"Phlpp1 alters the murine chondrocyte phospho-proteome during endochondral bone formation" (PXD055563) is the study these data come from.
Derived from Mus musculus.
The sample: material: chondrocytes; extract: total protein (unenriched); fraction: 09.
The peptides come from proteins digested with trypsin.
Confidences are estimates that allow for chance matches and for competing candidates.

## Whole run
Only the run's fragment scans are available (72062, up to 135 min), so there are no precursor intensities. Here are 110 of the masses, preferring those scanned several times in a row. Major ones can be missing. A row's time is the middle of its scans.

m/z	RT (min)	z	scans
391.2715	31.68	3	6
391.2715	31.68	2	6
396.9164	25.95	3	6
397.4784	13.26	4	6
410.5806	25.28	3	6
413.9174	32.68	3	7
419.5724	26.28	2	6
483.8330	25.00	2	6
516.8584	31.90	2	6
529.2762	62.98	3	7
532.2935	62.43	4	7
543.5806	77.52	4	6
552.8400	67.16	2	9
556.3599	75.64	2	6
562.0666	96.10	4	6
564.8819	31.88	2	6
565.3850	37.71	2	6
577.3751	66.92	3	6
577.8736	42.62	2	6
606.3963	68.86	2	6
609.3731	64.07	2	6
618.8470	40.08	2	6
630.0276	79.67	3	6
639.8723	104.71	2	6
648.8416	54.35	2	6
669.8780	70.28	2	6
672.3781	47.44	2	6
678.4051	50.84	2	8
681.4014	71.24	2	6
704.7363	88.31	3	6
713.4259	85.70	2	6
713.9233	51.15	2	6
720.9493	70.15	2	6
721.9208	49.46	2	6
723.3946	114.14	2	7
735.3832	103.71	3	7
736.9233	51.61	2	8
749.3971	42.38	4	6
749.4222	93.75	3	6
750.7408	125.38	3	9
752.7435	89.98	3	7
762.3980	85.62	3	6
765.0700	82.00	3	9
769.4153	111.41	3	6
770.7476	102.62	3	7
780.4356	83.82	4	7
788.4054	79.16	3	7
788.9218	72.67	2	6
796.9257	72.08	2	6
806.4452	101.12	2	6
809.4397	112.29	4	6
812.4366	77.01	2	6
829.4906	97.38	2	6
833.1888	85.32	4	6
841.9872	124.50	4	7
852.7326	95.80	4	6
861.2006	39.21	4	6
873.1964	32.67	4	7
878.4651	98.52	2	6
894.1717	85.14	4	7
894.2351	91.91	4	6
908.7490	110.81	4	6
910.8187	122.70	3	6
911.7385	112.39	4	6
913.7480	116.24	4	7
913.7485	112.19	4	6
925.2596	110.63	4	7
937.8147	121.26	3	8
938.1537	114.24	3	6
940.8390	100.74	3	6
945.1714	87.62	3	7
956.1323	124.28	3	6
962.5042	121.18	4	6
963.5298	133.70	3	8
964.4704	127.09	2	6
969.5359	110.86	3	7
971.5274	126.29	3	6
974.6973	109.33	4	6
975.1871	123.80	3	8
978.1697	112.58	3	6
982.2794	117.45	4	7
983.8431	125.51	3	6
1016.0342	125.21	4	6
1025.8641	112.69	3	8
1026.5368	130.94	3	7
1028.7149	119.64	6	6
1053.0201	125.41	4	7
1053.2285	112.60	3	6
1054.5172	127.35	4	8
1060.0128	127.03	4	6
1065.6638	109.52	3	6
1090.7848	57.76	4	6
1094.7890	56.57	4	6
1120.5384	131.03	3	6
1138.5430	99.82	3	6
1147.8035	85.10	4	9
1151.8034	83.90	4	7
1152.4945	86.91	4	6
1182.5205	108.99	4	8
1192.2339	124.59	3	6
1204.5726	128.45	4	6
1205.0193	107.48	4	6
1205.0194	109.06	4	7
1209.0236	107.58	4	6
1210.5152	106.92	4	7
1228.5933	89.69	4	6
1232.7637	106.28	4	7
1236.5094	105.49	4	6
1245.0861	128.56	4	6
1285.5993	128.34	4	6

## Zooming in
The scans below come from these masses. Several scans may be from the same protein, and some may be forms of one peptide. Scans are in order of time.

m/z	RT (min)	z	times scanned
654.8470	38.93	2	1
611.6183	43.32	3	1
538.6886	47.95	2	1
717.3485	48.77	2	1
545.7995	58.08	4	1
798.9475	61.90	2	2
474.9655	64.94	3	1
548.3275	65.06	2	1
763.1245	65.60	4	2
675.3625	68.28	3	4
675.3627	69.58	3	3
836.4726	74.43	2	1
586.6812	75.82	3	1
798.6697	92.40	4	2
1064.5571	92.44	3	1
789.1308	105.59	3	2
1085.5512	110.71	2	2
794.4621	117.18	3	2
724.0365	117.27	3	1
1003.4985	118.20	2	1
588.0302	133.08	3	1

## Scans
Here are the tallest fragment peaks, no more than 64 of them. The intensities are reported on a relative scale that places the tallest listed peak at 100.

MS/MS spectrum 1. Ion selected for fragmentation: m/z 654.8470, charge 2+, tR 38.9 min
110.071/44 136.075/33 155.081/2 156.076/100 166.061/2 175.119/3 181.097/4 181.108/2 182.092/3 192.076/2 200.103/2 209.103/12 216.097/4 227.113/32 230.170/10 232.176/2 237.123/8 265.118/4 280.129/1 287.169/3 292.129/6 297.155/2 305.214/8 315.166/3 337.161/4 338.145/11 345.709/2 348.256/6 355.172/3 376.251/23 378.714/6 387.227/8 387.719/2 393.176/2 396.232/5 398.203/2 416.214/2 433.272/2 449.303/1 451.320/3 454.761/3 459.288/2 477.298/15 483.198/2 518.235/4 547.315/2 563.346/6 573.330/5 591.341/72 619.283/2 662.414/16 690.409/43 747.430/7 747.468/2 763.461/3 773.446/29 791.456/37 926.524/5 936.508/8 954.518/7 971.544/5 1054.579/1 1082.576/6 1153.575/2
Best hit: (tmtpro)-ATNVTYQAH
Confidence: 0.99
Annotation:
110.071  Imm-H
136.075  Imm-Y
156.076  y1
200.103  int. QA
209.103  y2-H2O
216.097  int. TN
227.113  y2
237.123  int. TY-CO
265.118  int. TY
292.129  int. YQ
297.155  int. TNV-H2O
305.214  intact tag
315.166  int. TNV
337.161  y3-H2O
338.145  y3-NH3
348.256  a1
355.172  y3
376.251  b1
393.176  int. TYQ
416.214  int. TNVT
449.303  a2
459.288  b2-H2O
477.298  b2
518.235  y4
563.346  a3
573.330  b3-H2O
591.341  b3
619.283  y5
662.414  a4
690.409  b4
763.461  a5
773.446  b5-H2O
791.456  b5
926.524  a6
936.508  b6-H2O
954.518  b6
1054.579  a7
1082.576  b7

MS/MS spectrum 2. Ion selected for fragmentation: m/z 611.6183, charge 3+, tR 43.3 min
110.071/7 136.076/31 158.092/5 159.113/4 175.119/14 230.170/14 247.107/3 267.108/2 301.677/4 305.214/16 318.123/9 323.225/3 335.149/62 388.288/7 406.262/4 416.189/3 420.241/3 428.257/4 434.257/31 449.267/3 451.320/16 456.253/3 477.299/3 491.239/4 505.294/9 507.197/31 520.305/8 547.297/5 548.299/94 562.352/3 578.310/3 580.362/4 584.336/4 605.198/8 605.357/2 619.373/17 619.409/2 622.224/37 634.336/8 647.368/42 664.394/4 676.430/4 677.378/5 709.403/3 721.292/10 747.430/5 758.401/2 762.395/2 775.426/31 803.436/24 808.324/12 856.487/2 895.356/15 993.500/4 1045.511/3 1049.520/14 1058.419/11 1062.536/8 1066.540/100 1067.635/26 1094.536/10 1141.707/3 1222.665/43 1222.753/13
Best hit: (tmtpro)-ENVQYSSVN(deam)GDC(cam)R
Confidence: 0.99
Annotation:
136.076  Imm-Y
158.092  y1-NH3
175.119  y1
305.214  intact tag
318.123  y2-NH3
335.149  y2
406.262  a1
434.257  b1
507.197  y4
520.305  a2
548.299  b2
605.198  y5-NH3
619.373  a3
622.224  y5
647.368  b3
721.292  y6
747.430  a4
758.401  b4-NH3
775.426  b4
808.324  y7
895.356  y8
1058.419  y9
1094.536  b7-H2O

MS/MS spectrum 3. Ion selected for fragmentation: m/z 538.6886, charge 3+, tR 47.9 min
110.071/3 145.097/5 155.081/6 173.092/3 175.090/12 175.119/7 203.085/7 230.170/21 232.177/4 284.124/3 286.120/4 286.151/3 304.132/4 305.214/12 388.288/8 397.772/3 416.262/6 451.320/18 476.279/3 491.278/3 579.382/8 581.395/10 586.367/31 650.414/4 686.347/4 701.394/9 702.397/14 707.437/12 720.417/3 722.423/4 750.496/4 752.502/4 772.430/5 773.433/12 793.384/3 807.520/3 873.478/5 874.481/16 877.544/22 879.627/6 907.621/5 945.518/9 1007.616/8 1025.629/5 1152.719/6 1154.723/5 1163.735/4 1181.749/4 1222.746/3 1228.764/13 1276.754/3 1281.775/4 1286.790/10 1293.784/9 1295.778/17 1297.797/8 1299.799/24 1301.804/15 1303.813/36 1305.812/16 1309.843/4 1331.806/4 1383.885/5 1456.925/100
Best hit: (tmtpro)-K(tmtpro)GLGAQK(tmtpro)
Confidence: 0.90
Annotation:
305.214  intact tag
397.772  b2++
451.320  y1
579.382  y2
650.414  y3
707.437  y4
877.544  y6
879.627  a3
907.621  b3
1163.735  b6

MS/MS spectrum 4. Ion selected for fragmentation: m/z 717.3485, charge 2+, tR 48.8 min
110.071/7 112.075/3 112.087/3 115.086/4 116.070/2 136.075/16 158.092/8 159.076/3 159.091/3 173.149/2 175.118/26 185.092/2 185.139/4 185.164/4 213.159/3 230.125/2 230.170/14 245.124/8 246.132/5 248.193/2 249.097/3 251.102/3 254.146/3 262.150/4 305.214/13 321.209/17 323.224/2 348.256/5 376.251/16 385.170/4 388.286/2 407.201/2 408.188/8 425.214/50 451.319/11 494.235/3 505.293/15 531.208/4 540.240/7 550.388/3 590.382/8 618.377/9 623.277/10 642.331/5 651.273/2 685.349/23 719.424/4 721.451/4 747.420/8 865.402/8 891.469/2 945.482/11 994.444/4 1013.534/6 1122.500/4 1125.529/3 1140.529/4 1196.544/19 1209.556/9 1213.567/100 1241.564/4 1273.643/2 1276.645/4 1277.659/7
Best hit: (tmtpro)-AEIEM(ox)DYSR
Confidence: 0.99
Annotation:
112.087  Imm-R-NH3
136.075  Imm-Y
158.092  y1-NH3
175.118  y1
245.124  y2-NH3
262.150  y2
305.214  intact tag
348.256  a1
376.251  b1
407.201  y3-H2O
408.188  y3-NH3
425.214  y3
505.293  b2
540.240  y4
590.382  a3
618.377  b3
623.277  y5-CH4SO
685.349  precursor-CH4SO++
719.424  a4
747.420  b4
865.402  y7-CH4SO
945.482  b6-CH4SO
994.444  y8-CH4SO
1241.564  b8-H2O

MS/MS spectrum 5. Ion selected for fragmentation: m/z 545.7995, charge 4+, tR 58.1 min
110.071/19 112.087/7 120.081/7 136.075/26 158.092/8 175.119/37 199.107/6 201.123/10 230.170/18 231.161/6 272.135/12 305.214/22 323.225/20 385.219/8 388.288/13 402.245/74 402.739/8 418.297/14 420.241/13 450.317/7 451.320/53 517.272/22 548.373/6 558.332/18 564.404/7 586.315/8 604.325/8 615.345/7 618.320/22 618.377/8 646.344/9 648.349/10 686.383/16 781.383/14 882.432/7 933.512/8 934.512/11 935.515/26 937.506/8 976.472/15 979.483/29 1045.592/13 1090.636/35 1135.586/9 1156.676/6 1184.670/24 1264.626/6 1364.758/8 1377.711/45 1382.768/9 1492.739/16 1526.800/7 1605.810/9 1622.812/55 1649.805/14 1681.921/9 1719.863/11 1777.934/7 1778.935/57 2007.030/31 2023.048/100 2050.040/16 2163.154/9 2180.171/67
Best hit: (tmtpro)-RNLDIERPTYTN(deam)LNR
Confidence: 0.95
Annotation:
112.087  Imm-R-NH3
136.075  Imm-Y
158.092  y1-NH3
175.119  y1
199.107  int. PT
231.161  b1++
272.135  y2-NH3
305.214  intact tag
385.219  y3-NH3
402.245  y3
517.272  y4
558.332  b2-NH3
618.320  y5
781.383  y6
882.432  y7
937.506  b13-H2O++
979.483  y8
1045.592  b6
1135.586  y9
1184.670  b7-NH3
1264.626  y10
1377.711  y11
1382.768  b9-NH3
1492.739  y12
1605.810  y13
1719.863  y14
1778.935  b12
2180.171  precursor

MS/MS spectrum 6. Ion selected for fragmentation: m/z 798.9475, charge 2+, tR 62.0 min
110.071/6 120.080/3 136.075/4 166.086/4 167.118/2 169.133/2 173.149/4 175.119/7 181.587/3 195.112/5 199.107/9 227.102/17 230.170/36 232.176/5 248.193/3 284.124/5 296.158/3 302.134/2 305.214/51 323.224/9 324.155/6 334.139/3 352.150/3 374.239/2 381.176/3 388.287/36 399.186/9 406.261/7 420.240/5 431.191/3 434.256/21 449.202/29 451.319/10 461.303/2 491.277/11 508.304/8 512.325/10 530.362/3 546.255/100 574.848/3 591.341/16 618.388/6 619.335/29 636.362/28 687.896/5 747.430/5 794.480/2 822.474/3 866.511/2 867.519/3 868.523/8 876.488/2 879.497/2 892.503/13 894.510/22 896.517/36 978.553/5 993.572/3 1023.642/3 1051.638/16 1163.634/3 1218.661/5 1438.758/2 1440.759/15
Best hit: (tmtpro)-EGQK(tmtpro)PPEGF
Confidence: 0.99
Annotation:
120.080  Imm-F
166.086  y1
284.124  int. PEG
305.214  intact tag
324.155  int. PPE
334.139  y3-H2O
352.150  y3
381.176  int. PPEG
406.261  a1
431.191  y4-H2O
434.256  b1
449.202  y4
491.277  b2
546.255  y5
574.848  b5++
591.341  a3
618.388  int. GQK(tmtpro)
619.335  b3
687.896  b7++
978.553  y6
1023.642  a4
1051.638  b4
1163.634  y8

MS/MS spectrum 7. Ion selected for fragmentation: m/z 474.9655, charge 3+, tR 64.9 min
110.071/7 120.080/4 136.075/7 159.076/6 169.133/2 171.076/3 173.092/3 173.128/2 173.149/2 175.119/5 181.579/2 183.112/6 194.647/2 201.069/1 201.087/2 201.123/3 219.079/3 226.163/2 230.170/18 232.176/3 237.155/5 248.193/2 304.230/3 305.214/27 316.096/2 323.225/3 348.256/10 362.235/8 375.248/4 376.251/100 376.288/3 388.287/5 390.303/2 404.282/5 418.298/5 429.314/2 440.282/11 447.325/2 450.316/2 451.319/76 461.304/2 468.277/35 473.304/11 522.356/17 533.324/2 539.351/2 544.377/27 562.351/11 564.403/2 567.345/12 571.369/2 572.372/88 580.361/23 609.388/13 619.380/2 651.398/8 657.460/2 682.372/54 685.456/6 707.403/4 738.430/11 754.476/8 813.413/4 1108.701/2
Best hit: (tmtpro)-APVISAEK(tmtpro)
Confidence: 0.99
Annotation:
159.076  int. SA
173.092  int. AE-CO
173.128  int. IS-CO
183.112  int. IS-H2O
201.087  int. AE
201.123  int. IS
226.163  y1++
305.214  intact tag
348.256  a1
376.251  b1
451.319  y1
473.304  b2
544.377  a3
562.351  y2-H2O
572.372  b3
580.361  y2
651.398  y3
657.460  a4
685.456  b4
738.430  y4
754.476  b5-H2O

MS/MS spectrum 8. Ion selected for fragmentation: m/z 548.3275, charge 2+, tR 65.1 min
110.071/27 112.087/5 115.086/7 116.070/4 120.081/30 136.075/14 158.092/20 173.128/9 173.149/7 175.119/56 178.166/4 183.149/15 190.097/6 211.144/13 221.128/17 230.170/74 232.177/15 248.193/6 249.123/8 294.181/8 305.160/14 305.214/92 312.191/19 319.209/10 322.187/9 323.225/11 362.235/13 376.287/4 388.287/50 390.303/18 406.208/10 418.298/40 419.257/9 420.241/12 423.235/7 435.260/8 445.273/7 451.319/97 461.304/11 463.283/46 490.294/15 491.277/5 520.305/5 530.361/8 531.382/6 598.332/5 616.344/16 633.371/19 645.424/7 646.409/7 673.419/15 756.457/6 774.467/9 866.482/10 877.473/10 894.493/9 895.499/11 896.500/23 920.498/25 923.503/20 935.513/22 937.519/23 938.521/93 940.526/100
Best hit: (tmtpro)-GTPLTFR
Confidence: 0.99
Annotation:
112.087  Imm-R-NH3
120.081  Imm-F
158.092  y1-NH3
175.119  y1
294.181  int. TPL-H2O
305.160  y2-NH3
305.214  intact tag
312.191  int. TPL
322.187  y2
362.235  b1
406.208  y3-NH3
423.235  y3
445.273  b2-H2O
463.283  b2
616.344  y5-NH3
633.371  y5
645.424  a4
673.419  b4
756.457  b5-H2O
774.467  b5

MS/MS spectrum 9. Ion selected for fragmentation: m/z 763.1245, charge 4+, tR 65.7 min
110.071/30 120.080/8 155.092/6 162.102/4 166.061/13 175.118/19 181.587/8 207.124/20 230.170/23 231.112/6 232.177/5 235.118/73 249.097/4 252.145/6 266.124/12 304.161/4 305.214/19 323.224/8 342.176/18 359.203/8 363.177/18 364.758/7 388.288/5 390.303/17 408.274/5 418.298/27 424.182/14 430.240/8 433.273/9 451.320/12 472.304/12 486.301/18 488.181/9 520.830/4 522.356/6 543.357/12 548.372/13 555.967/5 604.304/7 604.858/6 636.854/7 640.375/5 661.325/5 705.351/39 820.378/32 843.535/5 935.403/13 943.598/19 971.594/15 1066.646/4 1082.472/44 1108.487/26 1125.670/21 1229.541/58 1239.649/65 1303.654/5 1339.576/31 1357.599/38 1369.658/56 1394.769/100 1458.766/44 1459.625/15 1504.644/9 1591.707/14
Best hit: (tmtpro)-RVPVSQPGM(ox)ADPHQFFDDTSSAPSR
Confidence: 0.99
Annotation:
110.071  Imm-H
120.080  Imm-F
175.118  y1
207.124  int. PH-CO
235.118  int. PH
266.124  int. HQ
305.214  intact tag
342.176  y3-NH3
359.203  y3
363.177  int. PHQ
430.240  y4
486.301  b6++
488.181  int. PGM(ox)AD
543.357  b2-NH3
604.304  y6
636.854  b9++
705.351  y7
820.378  y8
843.535  b5
935.403  y9
943.598  a6
971.594  b6
1082.472  y10
1125.670  b8
1229.541  y11
1339.576  y12-H2O
1357.599  y12
1394.769  b11-CH4SO
1458.766  b11
1591.707  y14

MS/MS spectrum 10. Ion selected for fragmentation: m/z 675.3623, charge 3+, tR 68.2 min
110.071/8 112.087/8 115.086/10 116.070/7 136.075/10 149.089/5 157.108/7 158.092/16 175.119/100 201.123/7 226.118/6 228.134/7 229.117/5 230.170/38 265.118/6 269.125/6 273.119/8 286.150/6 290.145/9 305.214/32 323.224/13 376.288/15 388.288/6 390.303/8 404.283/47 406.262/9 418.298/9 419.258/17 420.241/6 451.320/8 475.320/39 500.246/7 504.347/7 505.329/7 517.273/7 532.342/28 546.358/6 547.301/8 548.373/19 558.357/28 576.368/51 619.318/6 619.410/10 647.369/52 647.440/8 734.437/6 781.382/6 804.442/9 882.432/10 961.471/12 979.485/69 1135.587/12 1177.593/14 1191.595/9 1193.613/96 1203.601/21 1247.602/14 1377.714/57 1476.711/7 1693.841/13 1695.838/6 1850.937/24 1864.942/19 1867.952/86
Relative to scan 5, this peptide measures about 156.10 Da lighter. Shared peaks include that scan's y1, y4, y6, y7, y8, y9 and y11.
Best hit: (tmtpro)-NLDIERPTYTNLN(deam)R
Confidence: 0.99
Annotation:
112.087  Imm-R-NH3
136.075  Imm-Y
157.108  y1-H2O
158.092  y1-NH3
175.119  y1
273.119  y2-NH3
290.145  y2
305.214  intact tag
419.258  b1
500.246  y4-NH3
504.347  a2
517.273  y4
532.342  b2
647.369  b3
781.382  y6
882.432  y7
961.471  y8-H2O
979.485  y8
1135.587  y9
1247.602  y10-NH3
1377.714  y11

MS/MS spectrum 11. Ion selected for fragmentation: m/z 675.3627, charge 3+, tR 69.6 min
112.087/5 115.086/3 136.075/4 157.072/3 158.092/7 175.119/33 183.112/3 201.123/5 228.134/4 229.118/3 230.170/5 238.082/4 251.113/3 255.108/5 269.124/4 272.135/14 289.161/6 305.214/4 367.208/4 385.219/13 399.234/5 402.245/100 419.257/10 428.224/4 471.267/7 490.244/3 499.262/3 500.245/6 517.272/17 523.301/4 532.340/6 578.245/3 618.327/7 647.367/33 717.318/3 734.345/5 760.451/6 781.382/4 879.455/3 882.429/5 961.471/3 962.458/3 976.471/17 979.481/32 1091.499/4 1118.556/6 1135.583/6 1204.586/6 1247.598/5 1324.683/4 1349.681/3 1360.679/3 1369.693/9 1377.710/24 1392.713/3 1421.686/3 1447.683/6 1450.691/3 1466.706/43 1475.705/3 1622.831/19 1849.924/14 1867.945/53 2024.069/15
Same precursor as scan 10. A modification may sit on another residue here, which would move the fragments between the two sites. Recurring here: scan 10's b3, y1, y4, y6, y7, y8, y9 and y11.
Best hit: (tmtpro)-NLDIERPTYTN(deam)LNR
Confidence: 0.99
Annotation:
112.087  Imm-R-NH3
136.075  Imm-Y
158.092  y1-NH3
175.119  y1
201.123  int. LD-CO
228.134  int. LN
229.118  int. LD
272.135  y2-NH3
289.161  y2
305.214  intact tag
385.219  y3-NH3
399.234  int. IER
402.245  y3
419.257  b1
490.244  y8++
499.262  y4-H2O
500.245  y4-NH3
517.272  y4
523.301  b6++
532.340  b2
578.245  int. PTYTN(deam)
647.367  b3
760.451  b4
781.382  y6
882.429  y7
961.471  y8-H2O
962.458  y8-NH3
979.481  y8
1118.556  y9-NH3
1135.583  y9
1247.598  y10-NH3
1360.679  y11-NH3
1377.710  y11
1475.705  y12-NH3
1622.831  b11
2024.069  precursor

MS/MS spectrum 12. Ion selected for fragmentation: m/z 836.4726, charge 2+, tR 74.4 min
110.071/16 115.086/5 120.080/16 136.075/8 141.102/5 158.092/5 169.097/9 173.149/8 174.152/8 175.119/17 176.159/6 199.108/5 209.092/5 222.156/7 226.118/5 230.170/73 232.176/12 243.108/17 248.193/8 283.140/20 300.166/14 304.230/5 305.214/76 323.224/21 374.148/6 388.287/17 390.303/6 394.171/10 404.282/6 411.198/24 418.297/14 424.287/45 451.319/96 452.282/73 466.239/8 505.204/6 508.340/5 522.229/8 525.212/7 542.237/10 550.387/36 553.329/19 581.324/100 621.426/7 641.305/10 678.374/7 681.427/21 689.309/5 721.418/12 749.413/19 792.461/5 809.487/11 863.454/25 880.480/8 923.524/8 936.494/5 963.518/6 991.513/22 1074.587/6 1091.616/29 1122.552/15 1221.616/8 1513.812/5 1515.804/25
Best hit: (tmtpro)-FEPANQMVK(tmtpro)
Confidence: 0.99
Annotation:
120.080  Imm-F
141.102  int. PA-CO
169.097  int. PA
243.108  int. NQ
283.140  int. PAN
305.214  intact tag
374.148  int. NQM
411.198  int. PANQ
424.287  a1
451.319  y1
452.282  b1
542.237  int. PANQM
550.387  y2
553.329  a2
581.324  b2
641.305  int. PANQMV
678.374  b3
681.427  y3
721.418  a4
749.413  b4
792.461  y4-NH3
809.487  y4
863.454  b5
923.524  y5
963.518  a6
991.513  b6
1074.587  y7-NH3
1091.616  y7
1122.552  b7
1221.616  b8

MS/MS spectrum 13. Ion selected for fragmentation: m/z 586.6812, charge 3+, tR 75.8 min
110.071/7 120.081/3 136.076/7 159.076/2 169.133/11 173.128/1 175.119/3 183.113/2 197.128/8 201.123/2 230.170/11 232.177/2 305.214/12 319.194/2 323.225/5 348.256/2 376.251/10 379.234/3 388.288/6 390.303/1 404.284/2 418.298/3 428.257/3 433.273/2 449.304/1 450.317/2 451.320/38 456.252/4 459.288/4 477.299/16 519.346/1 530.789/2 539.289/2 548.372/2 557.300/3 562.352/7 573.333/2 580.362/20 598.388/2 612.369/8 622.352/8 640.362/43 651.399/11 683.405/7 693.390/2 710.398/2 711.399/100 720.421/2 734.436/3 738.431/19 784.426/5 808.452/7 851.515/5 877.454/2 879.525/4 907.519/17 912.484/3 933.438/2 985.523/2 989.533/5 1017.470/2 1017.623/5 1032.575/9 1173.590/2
Compared with scan 7, this peptide measures about 335.15 Da heavier. Recurring here: that scan's b1, y1, y2, y3 and y4. Moved by the same mass: that scan's b2 to 808.452 (b5 here), b3 to 907.519 (b6 here).
Best hit: (tmtpro)-ATYAPVISAEK(tmtpro)
Confidence: 0.99
Annotation:
136.076  Imm-Y
159.076  int. SA
169.133  int. PV-CO
173.128  int. IS-CO
183.113  int. IS-H2O
197.128  int. PV
201.123  int. IS
305.214  intact tag
348.256  a1
376.251  b1
449.304  a2
451.320  y1
459.288  b2-H2O
477.299  b2
562.352  y2-H2O
580.362  y2
612.369  a3
622.352  b3-H2O
640.362  b3
651.399  y3
683.405  a4
693.390  b4-H2O
711.399  b4
720.421  y4-H2O
738.431  y4
808.452  b5
851.515  y5
879.525  a6
907.519  b6

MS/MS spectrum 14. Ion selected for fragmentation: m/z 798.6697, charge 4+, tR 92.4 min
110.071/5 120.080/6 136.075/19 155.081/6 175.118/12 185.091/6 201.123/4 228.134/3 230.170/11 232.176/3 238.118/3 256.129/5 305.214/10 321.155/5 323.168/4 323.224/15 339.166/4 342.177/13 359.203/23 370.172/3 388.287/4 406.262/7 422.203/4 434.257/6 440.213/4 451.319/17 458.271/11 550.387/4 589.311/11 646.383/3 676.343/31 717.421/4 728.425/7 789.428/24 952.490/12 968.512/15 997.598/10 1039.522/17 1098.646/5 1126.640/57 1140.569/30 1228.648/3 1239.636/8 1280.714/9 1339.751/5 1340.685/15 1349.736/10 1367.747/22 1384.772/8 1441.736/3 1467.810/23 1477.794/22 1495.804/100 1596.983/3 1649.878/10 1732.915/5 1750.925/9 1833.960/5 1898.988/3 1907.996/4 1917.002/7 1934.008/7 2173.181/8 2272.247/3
Best hit: (tmtpro)-EMK(tmtpro)EPGSQPGTTTVTSYLSMVPSR
Confidence: 0.99
Annotation:
136.075  Imm-Y
155.081  int. PG
175.118  y1
185.091  int. PS
201.123  int. TV
238.118  int. PGT-H2O
256.129  int. PGT
305.214  intact tag
342.177  y3-NH3
359.203  y3
370.172  int. PGSQ
406.262  a1
434.257  b1
458.271  y4
589.311  y5
676.343  y6
789.428  y7
952.490  y8
997.598  b3
1039.522  y9
1098.646  a4
1126.640  b4
1140.569  y10
1239.636  y11
1280.714  b6
1339.751  a7
1340.685  y12
1349.736  b7-H2O
1367.747  b7
1441.736  y13
1467.810  a8
1477.794  b8-H2O
1495.804  b8
1649.878  b10
1732.915  b11-H2O
1750.925  b11
1833.960  b12-H2O

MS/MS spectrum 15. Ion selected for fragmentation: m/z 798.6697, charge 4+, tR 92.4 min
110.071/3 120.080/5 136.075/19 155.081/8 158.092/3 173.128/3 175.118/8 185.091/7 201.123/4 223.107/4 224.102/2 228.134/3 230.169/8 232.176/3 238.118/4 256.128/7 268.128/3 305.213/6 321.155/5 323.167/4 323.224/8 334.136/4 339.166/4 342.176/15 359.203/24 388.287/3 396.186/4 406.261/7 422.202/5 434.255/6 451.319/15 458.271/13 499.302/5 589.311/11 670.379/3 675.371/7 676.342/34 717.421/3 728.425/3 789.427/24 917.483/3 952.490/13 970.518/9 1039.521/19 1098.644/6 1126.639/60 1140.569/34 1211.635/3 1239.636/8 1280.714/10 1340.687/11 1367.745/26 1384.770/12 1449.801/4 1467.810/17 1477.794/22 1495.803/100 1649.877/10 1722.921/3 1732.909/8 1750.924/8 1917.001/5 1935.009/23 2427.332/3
Same precursor as scan 14 and at about the same time. Shared peaks include scan 14's y5, y6, y7, y8, y9, y10, y11 and y12.
Best hit: (tmtpro)-EMK(tmtpro)EPGSQPGTTTVTSYLSMVPSR
Confidence: 0.99
Annotation:
136.075  Imm-Y
155.081  int. PG
158.092  y1-NH3
173.128  int. TV-CO
175.118  y1
185.091  int. PS
201.123  int. TV
238.118  int. PGT-H2O
256.128  int. PGT
305.213  intact tag
342.176  y3-NH3
359.203  y3
406.261  a1
434.255  b1
458.271  y4
499.302  b3++
589.311  y5
675.371  b7-H2O++
676.342  y6
789.427  y7
917.483  b12-H2O++
952.490  y8
1039.521  y9
1098.644  a4
1126.639  b4
1140.569  y10
1239.636  y11
1280.714  b6
1340.687  y12
1367.745  b7
1467.810  a8
1477.794  b8-H2O
1495.803  b8
1649.877  b10
1722.921  a11
1732.909  b11-H2O
1750.924  b11
1935.009  b13-H2O

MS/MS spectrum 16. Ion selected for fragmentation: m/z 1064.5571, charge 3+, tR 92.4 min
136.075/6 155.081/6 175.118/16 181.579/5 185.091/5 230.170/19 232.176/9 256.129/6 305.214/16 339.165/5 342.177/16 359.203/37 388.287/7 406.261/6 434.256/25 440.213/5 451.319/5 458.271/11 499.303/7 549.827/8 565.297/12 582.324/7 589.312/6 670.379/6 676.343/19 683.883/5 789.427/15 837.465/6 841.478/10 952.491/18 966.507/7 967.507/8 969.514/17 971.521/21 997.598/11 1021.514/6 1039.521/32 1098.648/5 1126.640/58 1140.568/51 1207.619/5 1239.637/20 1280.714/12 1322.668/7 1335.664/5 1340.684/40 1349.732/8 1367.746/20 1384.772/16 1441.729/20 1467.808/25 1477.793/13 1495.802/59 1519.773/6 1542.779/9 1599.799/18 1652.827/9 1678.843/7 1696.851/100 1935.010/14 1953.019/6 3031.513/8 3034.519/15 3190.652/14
Same neutral mass as scan 14, in a different charge state and at about the same time. Shared peaks include that scan's y6, y7, y8, y9, y10, y11, y12 and y13.
Best hit: (tmtpro)-EMK(tmtpro)EPGSQPGTTTVTSYLSMVPSR
Confidence: 0.99
Annotation:
136.075  Imm-Y
155.081  int. PG
175.118  y1
185.091  int. PS
256.129  int. PGT
305.214  intact tag
342.177  y3-NH3
359.203  y3
406.261  a1
434.256  b1
458.271  y4
499.303  b3++
565.297  b2
589.312  y5
676.343  y6
789.427  y7
952.491  y8
997.598  b3
1021.514  y9-H2O
1039.521  y9
1098.648  a4
1126.640  b4
1140.568  y10
1239.637  y11
1280.714  b6
1322.668  y12-H2O
1340.684  y12
1349.732  b7-H2O
1367.746  b7
1441.729  y13
1467.808  a8
1477.793  b8-H2O
1495.802  b8
1542.779  y14
1599.799  y15
1678.843  y16-H2O
1696.851  y16
1935.010  b13-H2O
1953.019  b13

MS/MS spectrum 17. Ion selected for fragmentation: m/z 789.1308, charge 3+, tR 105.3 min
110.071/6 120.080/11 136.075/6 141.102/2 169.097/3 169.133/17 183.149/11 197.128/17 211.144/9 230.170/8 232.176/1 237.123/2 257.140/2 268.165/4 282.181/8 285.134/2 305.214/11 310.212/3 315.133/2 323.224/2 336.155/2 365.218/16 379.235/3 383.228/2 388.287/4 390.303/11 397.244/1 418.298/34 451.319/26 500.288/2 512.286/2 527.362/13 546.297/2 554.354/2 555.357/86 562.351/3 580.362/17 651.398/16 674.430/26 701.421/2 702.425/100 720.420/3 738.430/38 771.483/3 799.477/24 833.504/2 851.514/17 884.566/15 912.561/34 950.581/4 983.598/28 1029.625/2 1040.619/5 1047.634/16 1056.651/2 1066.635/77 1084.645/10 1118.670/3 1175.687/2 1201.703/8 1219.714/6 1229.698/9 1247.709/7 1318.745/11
Relative to scan 13, this peptide measures about 607.35 Da heavier. Recurring here: that scan's y1, y2, y3, y4 and y5. Shifted by that mass: that scan's b1 to 983.598 (b6 here), b2 to 1084.645 (b7 here), b3 to 1247.709 (b8 here), b4 to 1318.745 (b9 here).
Best hit: (tmtpro)-IHFPLATYAPVISAEK(tmtpro)
Confidence: 0.99
Annotation:
110.071  Imm-H
120.080  Imm-F
136.075  Imm-Y
141.102  int. AP-CO
169.097  int. AP
169.133  int. PV-CO
183.149  int. PL-CO
197.128  int. PV
211.144  int. PL
257.140  int. HF-CO
268.165  int. APV
282.181  int. PLA
285.134  int. HF
305.214  intact tag
310.212  int. PVI
336.155  int. ATY
383.228  int. PLAT
390.303  a1
397.244  int. PVIS
418.298  b1
451.319  y1
527.362  a2
555.357  b2
562.351  y2-H2O
580.362  y2
651.398  y3
674.430  a3
702.425  b3
720.420  y4-H2O
738.430  y4
771.483  a4
799.477  b4
833.504  y5-H2O
851.514  y5
884.566  a5
912.561  b5
950.581  y6
983.598  b6
1029.625  y7-H2O
1047.634  y7
1056.651  a7
1066.635  b7-H2O
1084.645  b7
1118.670  y8
1219.714  a8
1229.698  b8-H2O
1247.709  b8
1318.745  b9

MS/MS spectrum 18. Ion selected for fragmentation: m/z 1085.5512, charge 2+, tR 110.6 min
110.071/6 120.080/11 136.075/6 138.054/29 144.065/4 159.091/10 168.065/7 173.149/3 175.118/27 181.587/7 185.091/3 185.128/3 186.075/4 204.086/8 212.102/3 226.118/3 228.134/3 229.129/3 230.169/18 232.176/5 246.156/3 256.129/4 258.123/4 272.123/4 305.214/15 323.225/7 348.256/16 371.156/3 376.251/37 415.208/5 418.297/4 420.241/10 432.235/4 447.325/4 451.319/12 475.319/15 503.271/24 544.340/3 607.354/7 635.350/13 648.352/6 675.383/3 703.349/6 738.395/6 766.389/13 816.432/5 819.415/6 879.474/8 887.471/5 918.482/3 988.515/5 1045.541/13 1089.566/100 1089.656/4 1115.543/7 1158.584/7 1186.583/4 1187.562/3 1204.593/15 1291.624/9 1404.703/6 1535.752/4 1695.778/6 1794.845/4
Best hit: (tmtpro)-AVC(cam)MLSN(deam)TTAIAEAWAR
Confidence: 0.99
Annotation:
159.091  Imm-W
175.118  y1
185.128  int. AI
229.129  y2-NH3
246.156  y2
258.123  int. AW
272.123  int. AEA
305.214  intact tag
348.256  a1
376.251  b1
415.208  y3-NH3
432.235  y3
447.325  a2
475.319  b2
503.271  y4
607.354  a3
635.350  b3
703.349  y6
738.395  a4
766.389  b4
816.432  y7
879.474  b5
887.471  y8
988.515  y9
1089.566  y10
1186.583  y11-H2O
1187.562  y11-NH3
1204.593  y11
1291.624  y12
1404.703  y13
1535.752  y14
1695.778  y15
1794.845  y16

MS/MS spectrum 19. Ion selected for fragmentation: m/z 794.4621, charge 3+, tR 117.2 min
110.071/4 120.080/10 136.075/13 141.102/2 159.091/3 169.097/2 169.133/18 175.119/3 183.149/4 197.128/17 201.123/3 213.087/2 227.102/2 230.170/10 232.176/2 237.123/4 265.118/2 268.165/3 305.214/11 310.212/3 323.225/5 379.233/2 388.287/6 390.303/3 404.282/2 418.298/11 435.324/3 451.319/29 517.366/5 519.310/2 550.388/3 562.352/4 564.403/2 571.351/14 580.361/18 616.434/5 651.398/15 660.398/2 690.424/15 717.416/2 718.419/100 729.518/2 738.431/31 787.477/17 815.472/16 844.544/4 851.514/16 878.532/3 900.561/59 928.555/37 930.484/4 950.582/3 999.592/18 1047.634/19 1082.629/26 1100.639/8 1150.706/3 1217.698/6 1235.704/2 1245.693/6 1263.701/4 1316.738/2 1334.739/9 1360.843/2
Relative to scan 17, this peptide measures about 15.99 Da heavier. The peaks in common include scan 17's b1, y1, y2, y3, y4, y5, y6 and y7. Moved by the same mass: scan 17's b2 to 571.351, b3 to 718.419, b4 to 815.472, b5 to 928.555, b6 to 999.592.
Best hit: (tmtpro)-IH(ox)FPLATYAPVISAEK(tmtpro)
Confidence: 0.90
Annotation:
110.071  Imm-H
120.080  Imm-F
136.075  Imm-Y
141.102  int. AP-CO
169.097  int. AP
169.133  int. PV-CO
197.128  int. PV
201.123  int. IS
237.123  int. TY-CO
265.118  int. TY
268.165  int. APV
305.214  intact tag
310.212  int. PVI
390.303  a1
418.298  b1
451.319  y1
562.352  y2-H2O
571.351  b2
580.361  y2
651.398  y3
690.424  a3
718.419  b3
738.431  y4
787.477  a4
815.472  b4
851.514  y5
900.561  a5
928.555  b5
950.582  y6
999.592  b6
1047.634  y7
1082.629  b7-H2O
1100.639  b7
1235.704  a8
1245.693  b8-H2O
1263.701  b8
1316.738  b9-H2O
1334.739  b9

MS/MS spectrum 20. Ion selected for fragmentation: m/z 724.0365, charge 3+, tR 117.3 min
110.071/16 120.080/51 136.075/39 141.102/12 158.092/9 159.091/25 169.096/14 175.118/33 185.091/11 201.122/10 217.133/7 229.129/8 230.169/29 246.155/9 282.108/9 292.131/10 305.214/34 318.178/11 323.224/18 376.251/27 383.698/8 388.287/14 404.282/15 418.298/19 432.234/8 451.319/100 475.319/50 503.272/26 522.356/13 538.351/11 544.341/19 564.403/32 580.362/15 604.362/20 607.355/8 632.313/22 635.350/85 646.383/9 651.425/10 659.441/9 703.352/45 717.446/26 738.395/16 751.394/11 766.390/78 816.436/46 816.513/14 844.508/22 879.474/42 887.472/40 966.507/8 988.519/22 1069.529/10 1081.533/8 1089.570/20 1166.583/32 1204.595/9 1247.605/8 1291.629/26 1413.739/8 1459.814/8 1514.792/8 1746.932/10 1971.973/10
Same neutral mass as scan 18, in a different charge state, but 7 min later. Recurring here: that scan's y4, y6, y7, y8, y9, y10, y11 and y12.
Best hit: (tmtpro)-AVC(cam)MLSN(deam)TTAIAEAWAR
Confidence: 0.99
Annotation:
158.092  y1-NH3
159.091  Imm-W
175.118  y1
201.122  int. LS
229.129  y2-NH3
246.155  y2
305.214  intact tag
376.251  b1
432.234  y3
475.319  b2
503.272  y4
607.355  a3
632.313  y5
635.350  b3
703.352  y6
738.395  a4
766.390  b4
816.436  y7
879.474  b5
887.472  y8
966.507  b6
988.519  y9
1081.533  b7
1089.570  y10
1204.595  y11
1291.629  y12

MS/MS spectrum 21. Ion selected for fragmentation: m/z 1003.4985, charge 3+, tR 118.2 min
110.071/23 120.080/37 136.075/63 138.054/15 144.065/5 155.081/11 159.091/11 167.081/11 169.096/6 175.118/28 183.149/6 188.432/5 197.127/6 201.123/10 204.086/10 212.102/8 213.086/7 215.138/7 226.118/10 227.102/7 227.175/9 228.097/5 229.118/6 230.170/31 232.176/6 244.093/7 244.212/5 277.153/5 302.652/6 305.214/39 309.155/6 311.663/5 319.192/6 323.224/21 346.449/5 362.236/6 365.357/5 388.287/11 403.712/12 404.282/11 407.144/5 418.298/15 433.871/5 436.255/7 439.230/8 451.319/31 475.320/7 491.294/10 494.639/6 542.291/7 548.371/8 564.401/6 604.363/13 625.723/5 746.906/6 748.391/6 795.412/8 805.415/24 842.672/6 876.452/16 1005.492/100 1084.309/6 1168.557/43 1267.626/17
Best hit: not identified

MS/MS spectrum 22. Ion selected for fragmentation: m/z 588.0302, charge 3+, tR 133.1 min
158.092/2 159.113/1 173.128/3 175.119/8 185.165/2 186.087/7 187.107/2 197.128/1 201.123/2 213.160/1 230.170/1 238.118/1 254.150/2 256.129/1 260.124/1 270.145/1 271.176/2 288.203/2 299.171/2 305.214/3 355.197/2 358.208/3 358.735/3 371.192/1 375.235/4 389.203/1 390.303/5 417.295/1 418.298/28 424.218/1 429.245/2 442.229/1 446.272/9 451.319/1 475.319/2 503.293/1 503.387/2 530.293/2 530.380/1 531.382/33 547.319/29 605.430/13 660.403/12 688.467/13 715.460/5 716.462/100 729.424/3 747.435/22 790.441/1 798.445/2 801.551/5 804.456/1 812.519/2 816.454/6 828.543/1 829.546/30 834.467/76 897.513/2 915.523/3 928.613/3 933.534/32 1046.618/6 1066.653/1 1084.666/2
Best hit: (tmtpro)-LIGQIVSSITASLR
Confidence: 0.99
Annotation:
158.092  y1-NH3
159.113  int. VS-CO
173.128  int. SI-CO
175.119  y1
185.165  int. IV-CO
186.087  int. GQ
187.107  int. VS
201.123  int. SI
213.160  int. IV
260.124  int. TAS
271.176  y2-NH3
288.203  y2
299.171  int. IGQ
305.214  intact tag
358.208  y3-NH3
375.235  y3
389.203  int. SSIT
390.303  a1
418.298  b1
429.245  y4-NH3
446.272  y4
503.387  a2
530.293  y5-NH3
531.382  b2
547.319  y5
660.403  y6
688.467  a4
716.462  b4
729.424  y7-H2O
747.435  y7
801.551  a5
812.519  b5-NH3
816.454  y8-H2O
829.546  b5
834.467  y8
915.523  y9-H2O
928.613  b6
933.534  y9
1046.618  y10
1084.666  b8-H2O

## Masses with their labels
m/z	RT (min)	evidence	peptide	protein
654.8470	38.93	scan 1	(tmtpro)-ATNVTYQAH	Papss1
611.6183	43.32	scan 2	(tmtpro)-ENVQYSSVN(deam)GDC(cam)R	Pvr
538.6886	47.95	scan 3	(tmtpro)-K(tmtpro)GLGAQK(tmtpro)	Arfgap2
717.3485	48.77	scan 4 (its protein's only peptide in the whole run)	(tmtpro)-AEIEM(ox)DYSR	Srgap2 (rests on one peptide)
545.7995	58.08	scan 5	(tmtpro)-RNLDIERPTYTN(deam)LNR	Tuba1a (or a close relative)
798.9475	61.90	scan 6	(tmtpro)-EGQK(tmtpro)PPEGF	Papss1
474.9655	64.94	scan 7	(tmtpro)-APVISAEK(tmtpro)	Tuba1a (or a close relative)
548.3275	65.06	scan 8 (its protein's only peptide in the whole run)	(tmtpro)-GTPLTFR	Rnf130 (rests on one peptide)
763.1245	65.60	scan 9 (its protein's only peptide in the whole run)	(tmtpro)-RVPVSQPGM(ox)ADPHQFFDDTSSAPSR	Yif1b (rests on one peptide)
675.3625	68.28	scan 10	(tmtpro)-NLDIERPTYTNLN(deam)R	Tuba1a (or a close relative)
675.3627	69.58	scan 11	(tmtpro)-NLDIERPTYTN(deam)LNR	Tuba1a (or a close relative)
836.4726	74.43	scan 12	(tmtpro)-FEPANQMVK(tmtpro)	Tuba1a (or a close relative)
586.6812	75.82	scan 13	(tmtpro)-ATYAPVISAEK(tmtpro)	Tuba1a (or a close relative)
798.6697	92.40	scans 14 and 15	(tmtpro)-EMK(tmtpro)EPGSQPGTTTVTSYLSMVPSR	Pvr
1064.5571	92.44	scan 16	(tmtpro)-EMK(tmtpro)EPGSQPGTTTVTSYLSMVPSR	Pvr
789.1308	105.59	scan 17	(tmtpro)-IHFPLATYAPVISAEK(tmtpro)	Tuba1a (or a close relative)
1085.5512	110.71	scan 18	(tmtpro)-AVC(cam)MLSN(deam)TTAIAEAWAR	Tuba1a (or a close relative)
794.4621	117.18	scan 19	(tmtpro)-IH(ox)FPLATYAPVISAEK(tmtpro)	Tuba1a (or a close relative)
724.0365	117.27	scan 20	(tmtpro)-AVC(cam)MLSN(deam)TTAIAEAWAR	Tuba1a (or a close relative)
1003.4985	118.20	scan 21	unknown	-
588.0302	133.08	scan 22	(tmtpro)-LIGQIVSSITASLR	Tuba1a (or a close relative)

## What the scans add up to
- Scans 1 and 6: 2 peptides of Bifunctional 3'-phosphoadenosine 5'-phosphosulfate synthase 1 (Papss1, Q60967). These scans cover residues 25-33 and 597-605 of its 624 residues.
- Scans 2, 14, 15 and 16: 2 peptides of Cd155 (Pvr, Q91WP1). These scans cover residues 189-212 and 387-399 of its 408 residues.
- Scans 5, 7, 10, 11, 12, 13, 17, 18, 19, 20 and 22: 8 peptides of Tubulin alpha-1A chain (Tuba1a, P68369). These scans cover residues 215-243, 265-280, 296-304 and 374-390 of its 451 residues. Each could also come from a close relative.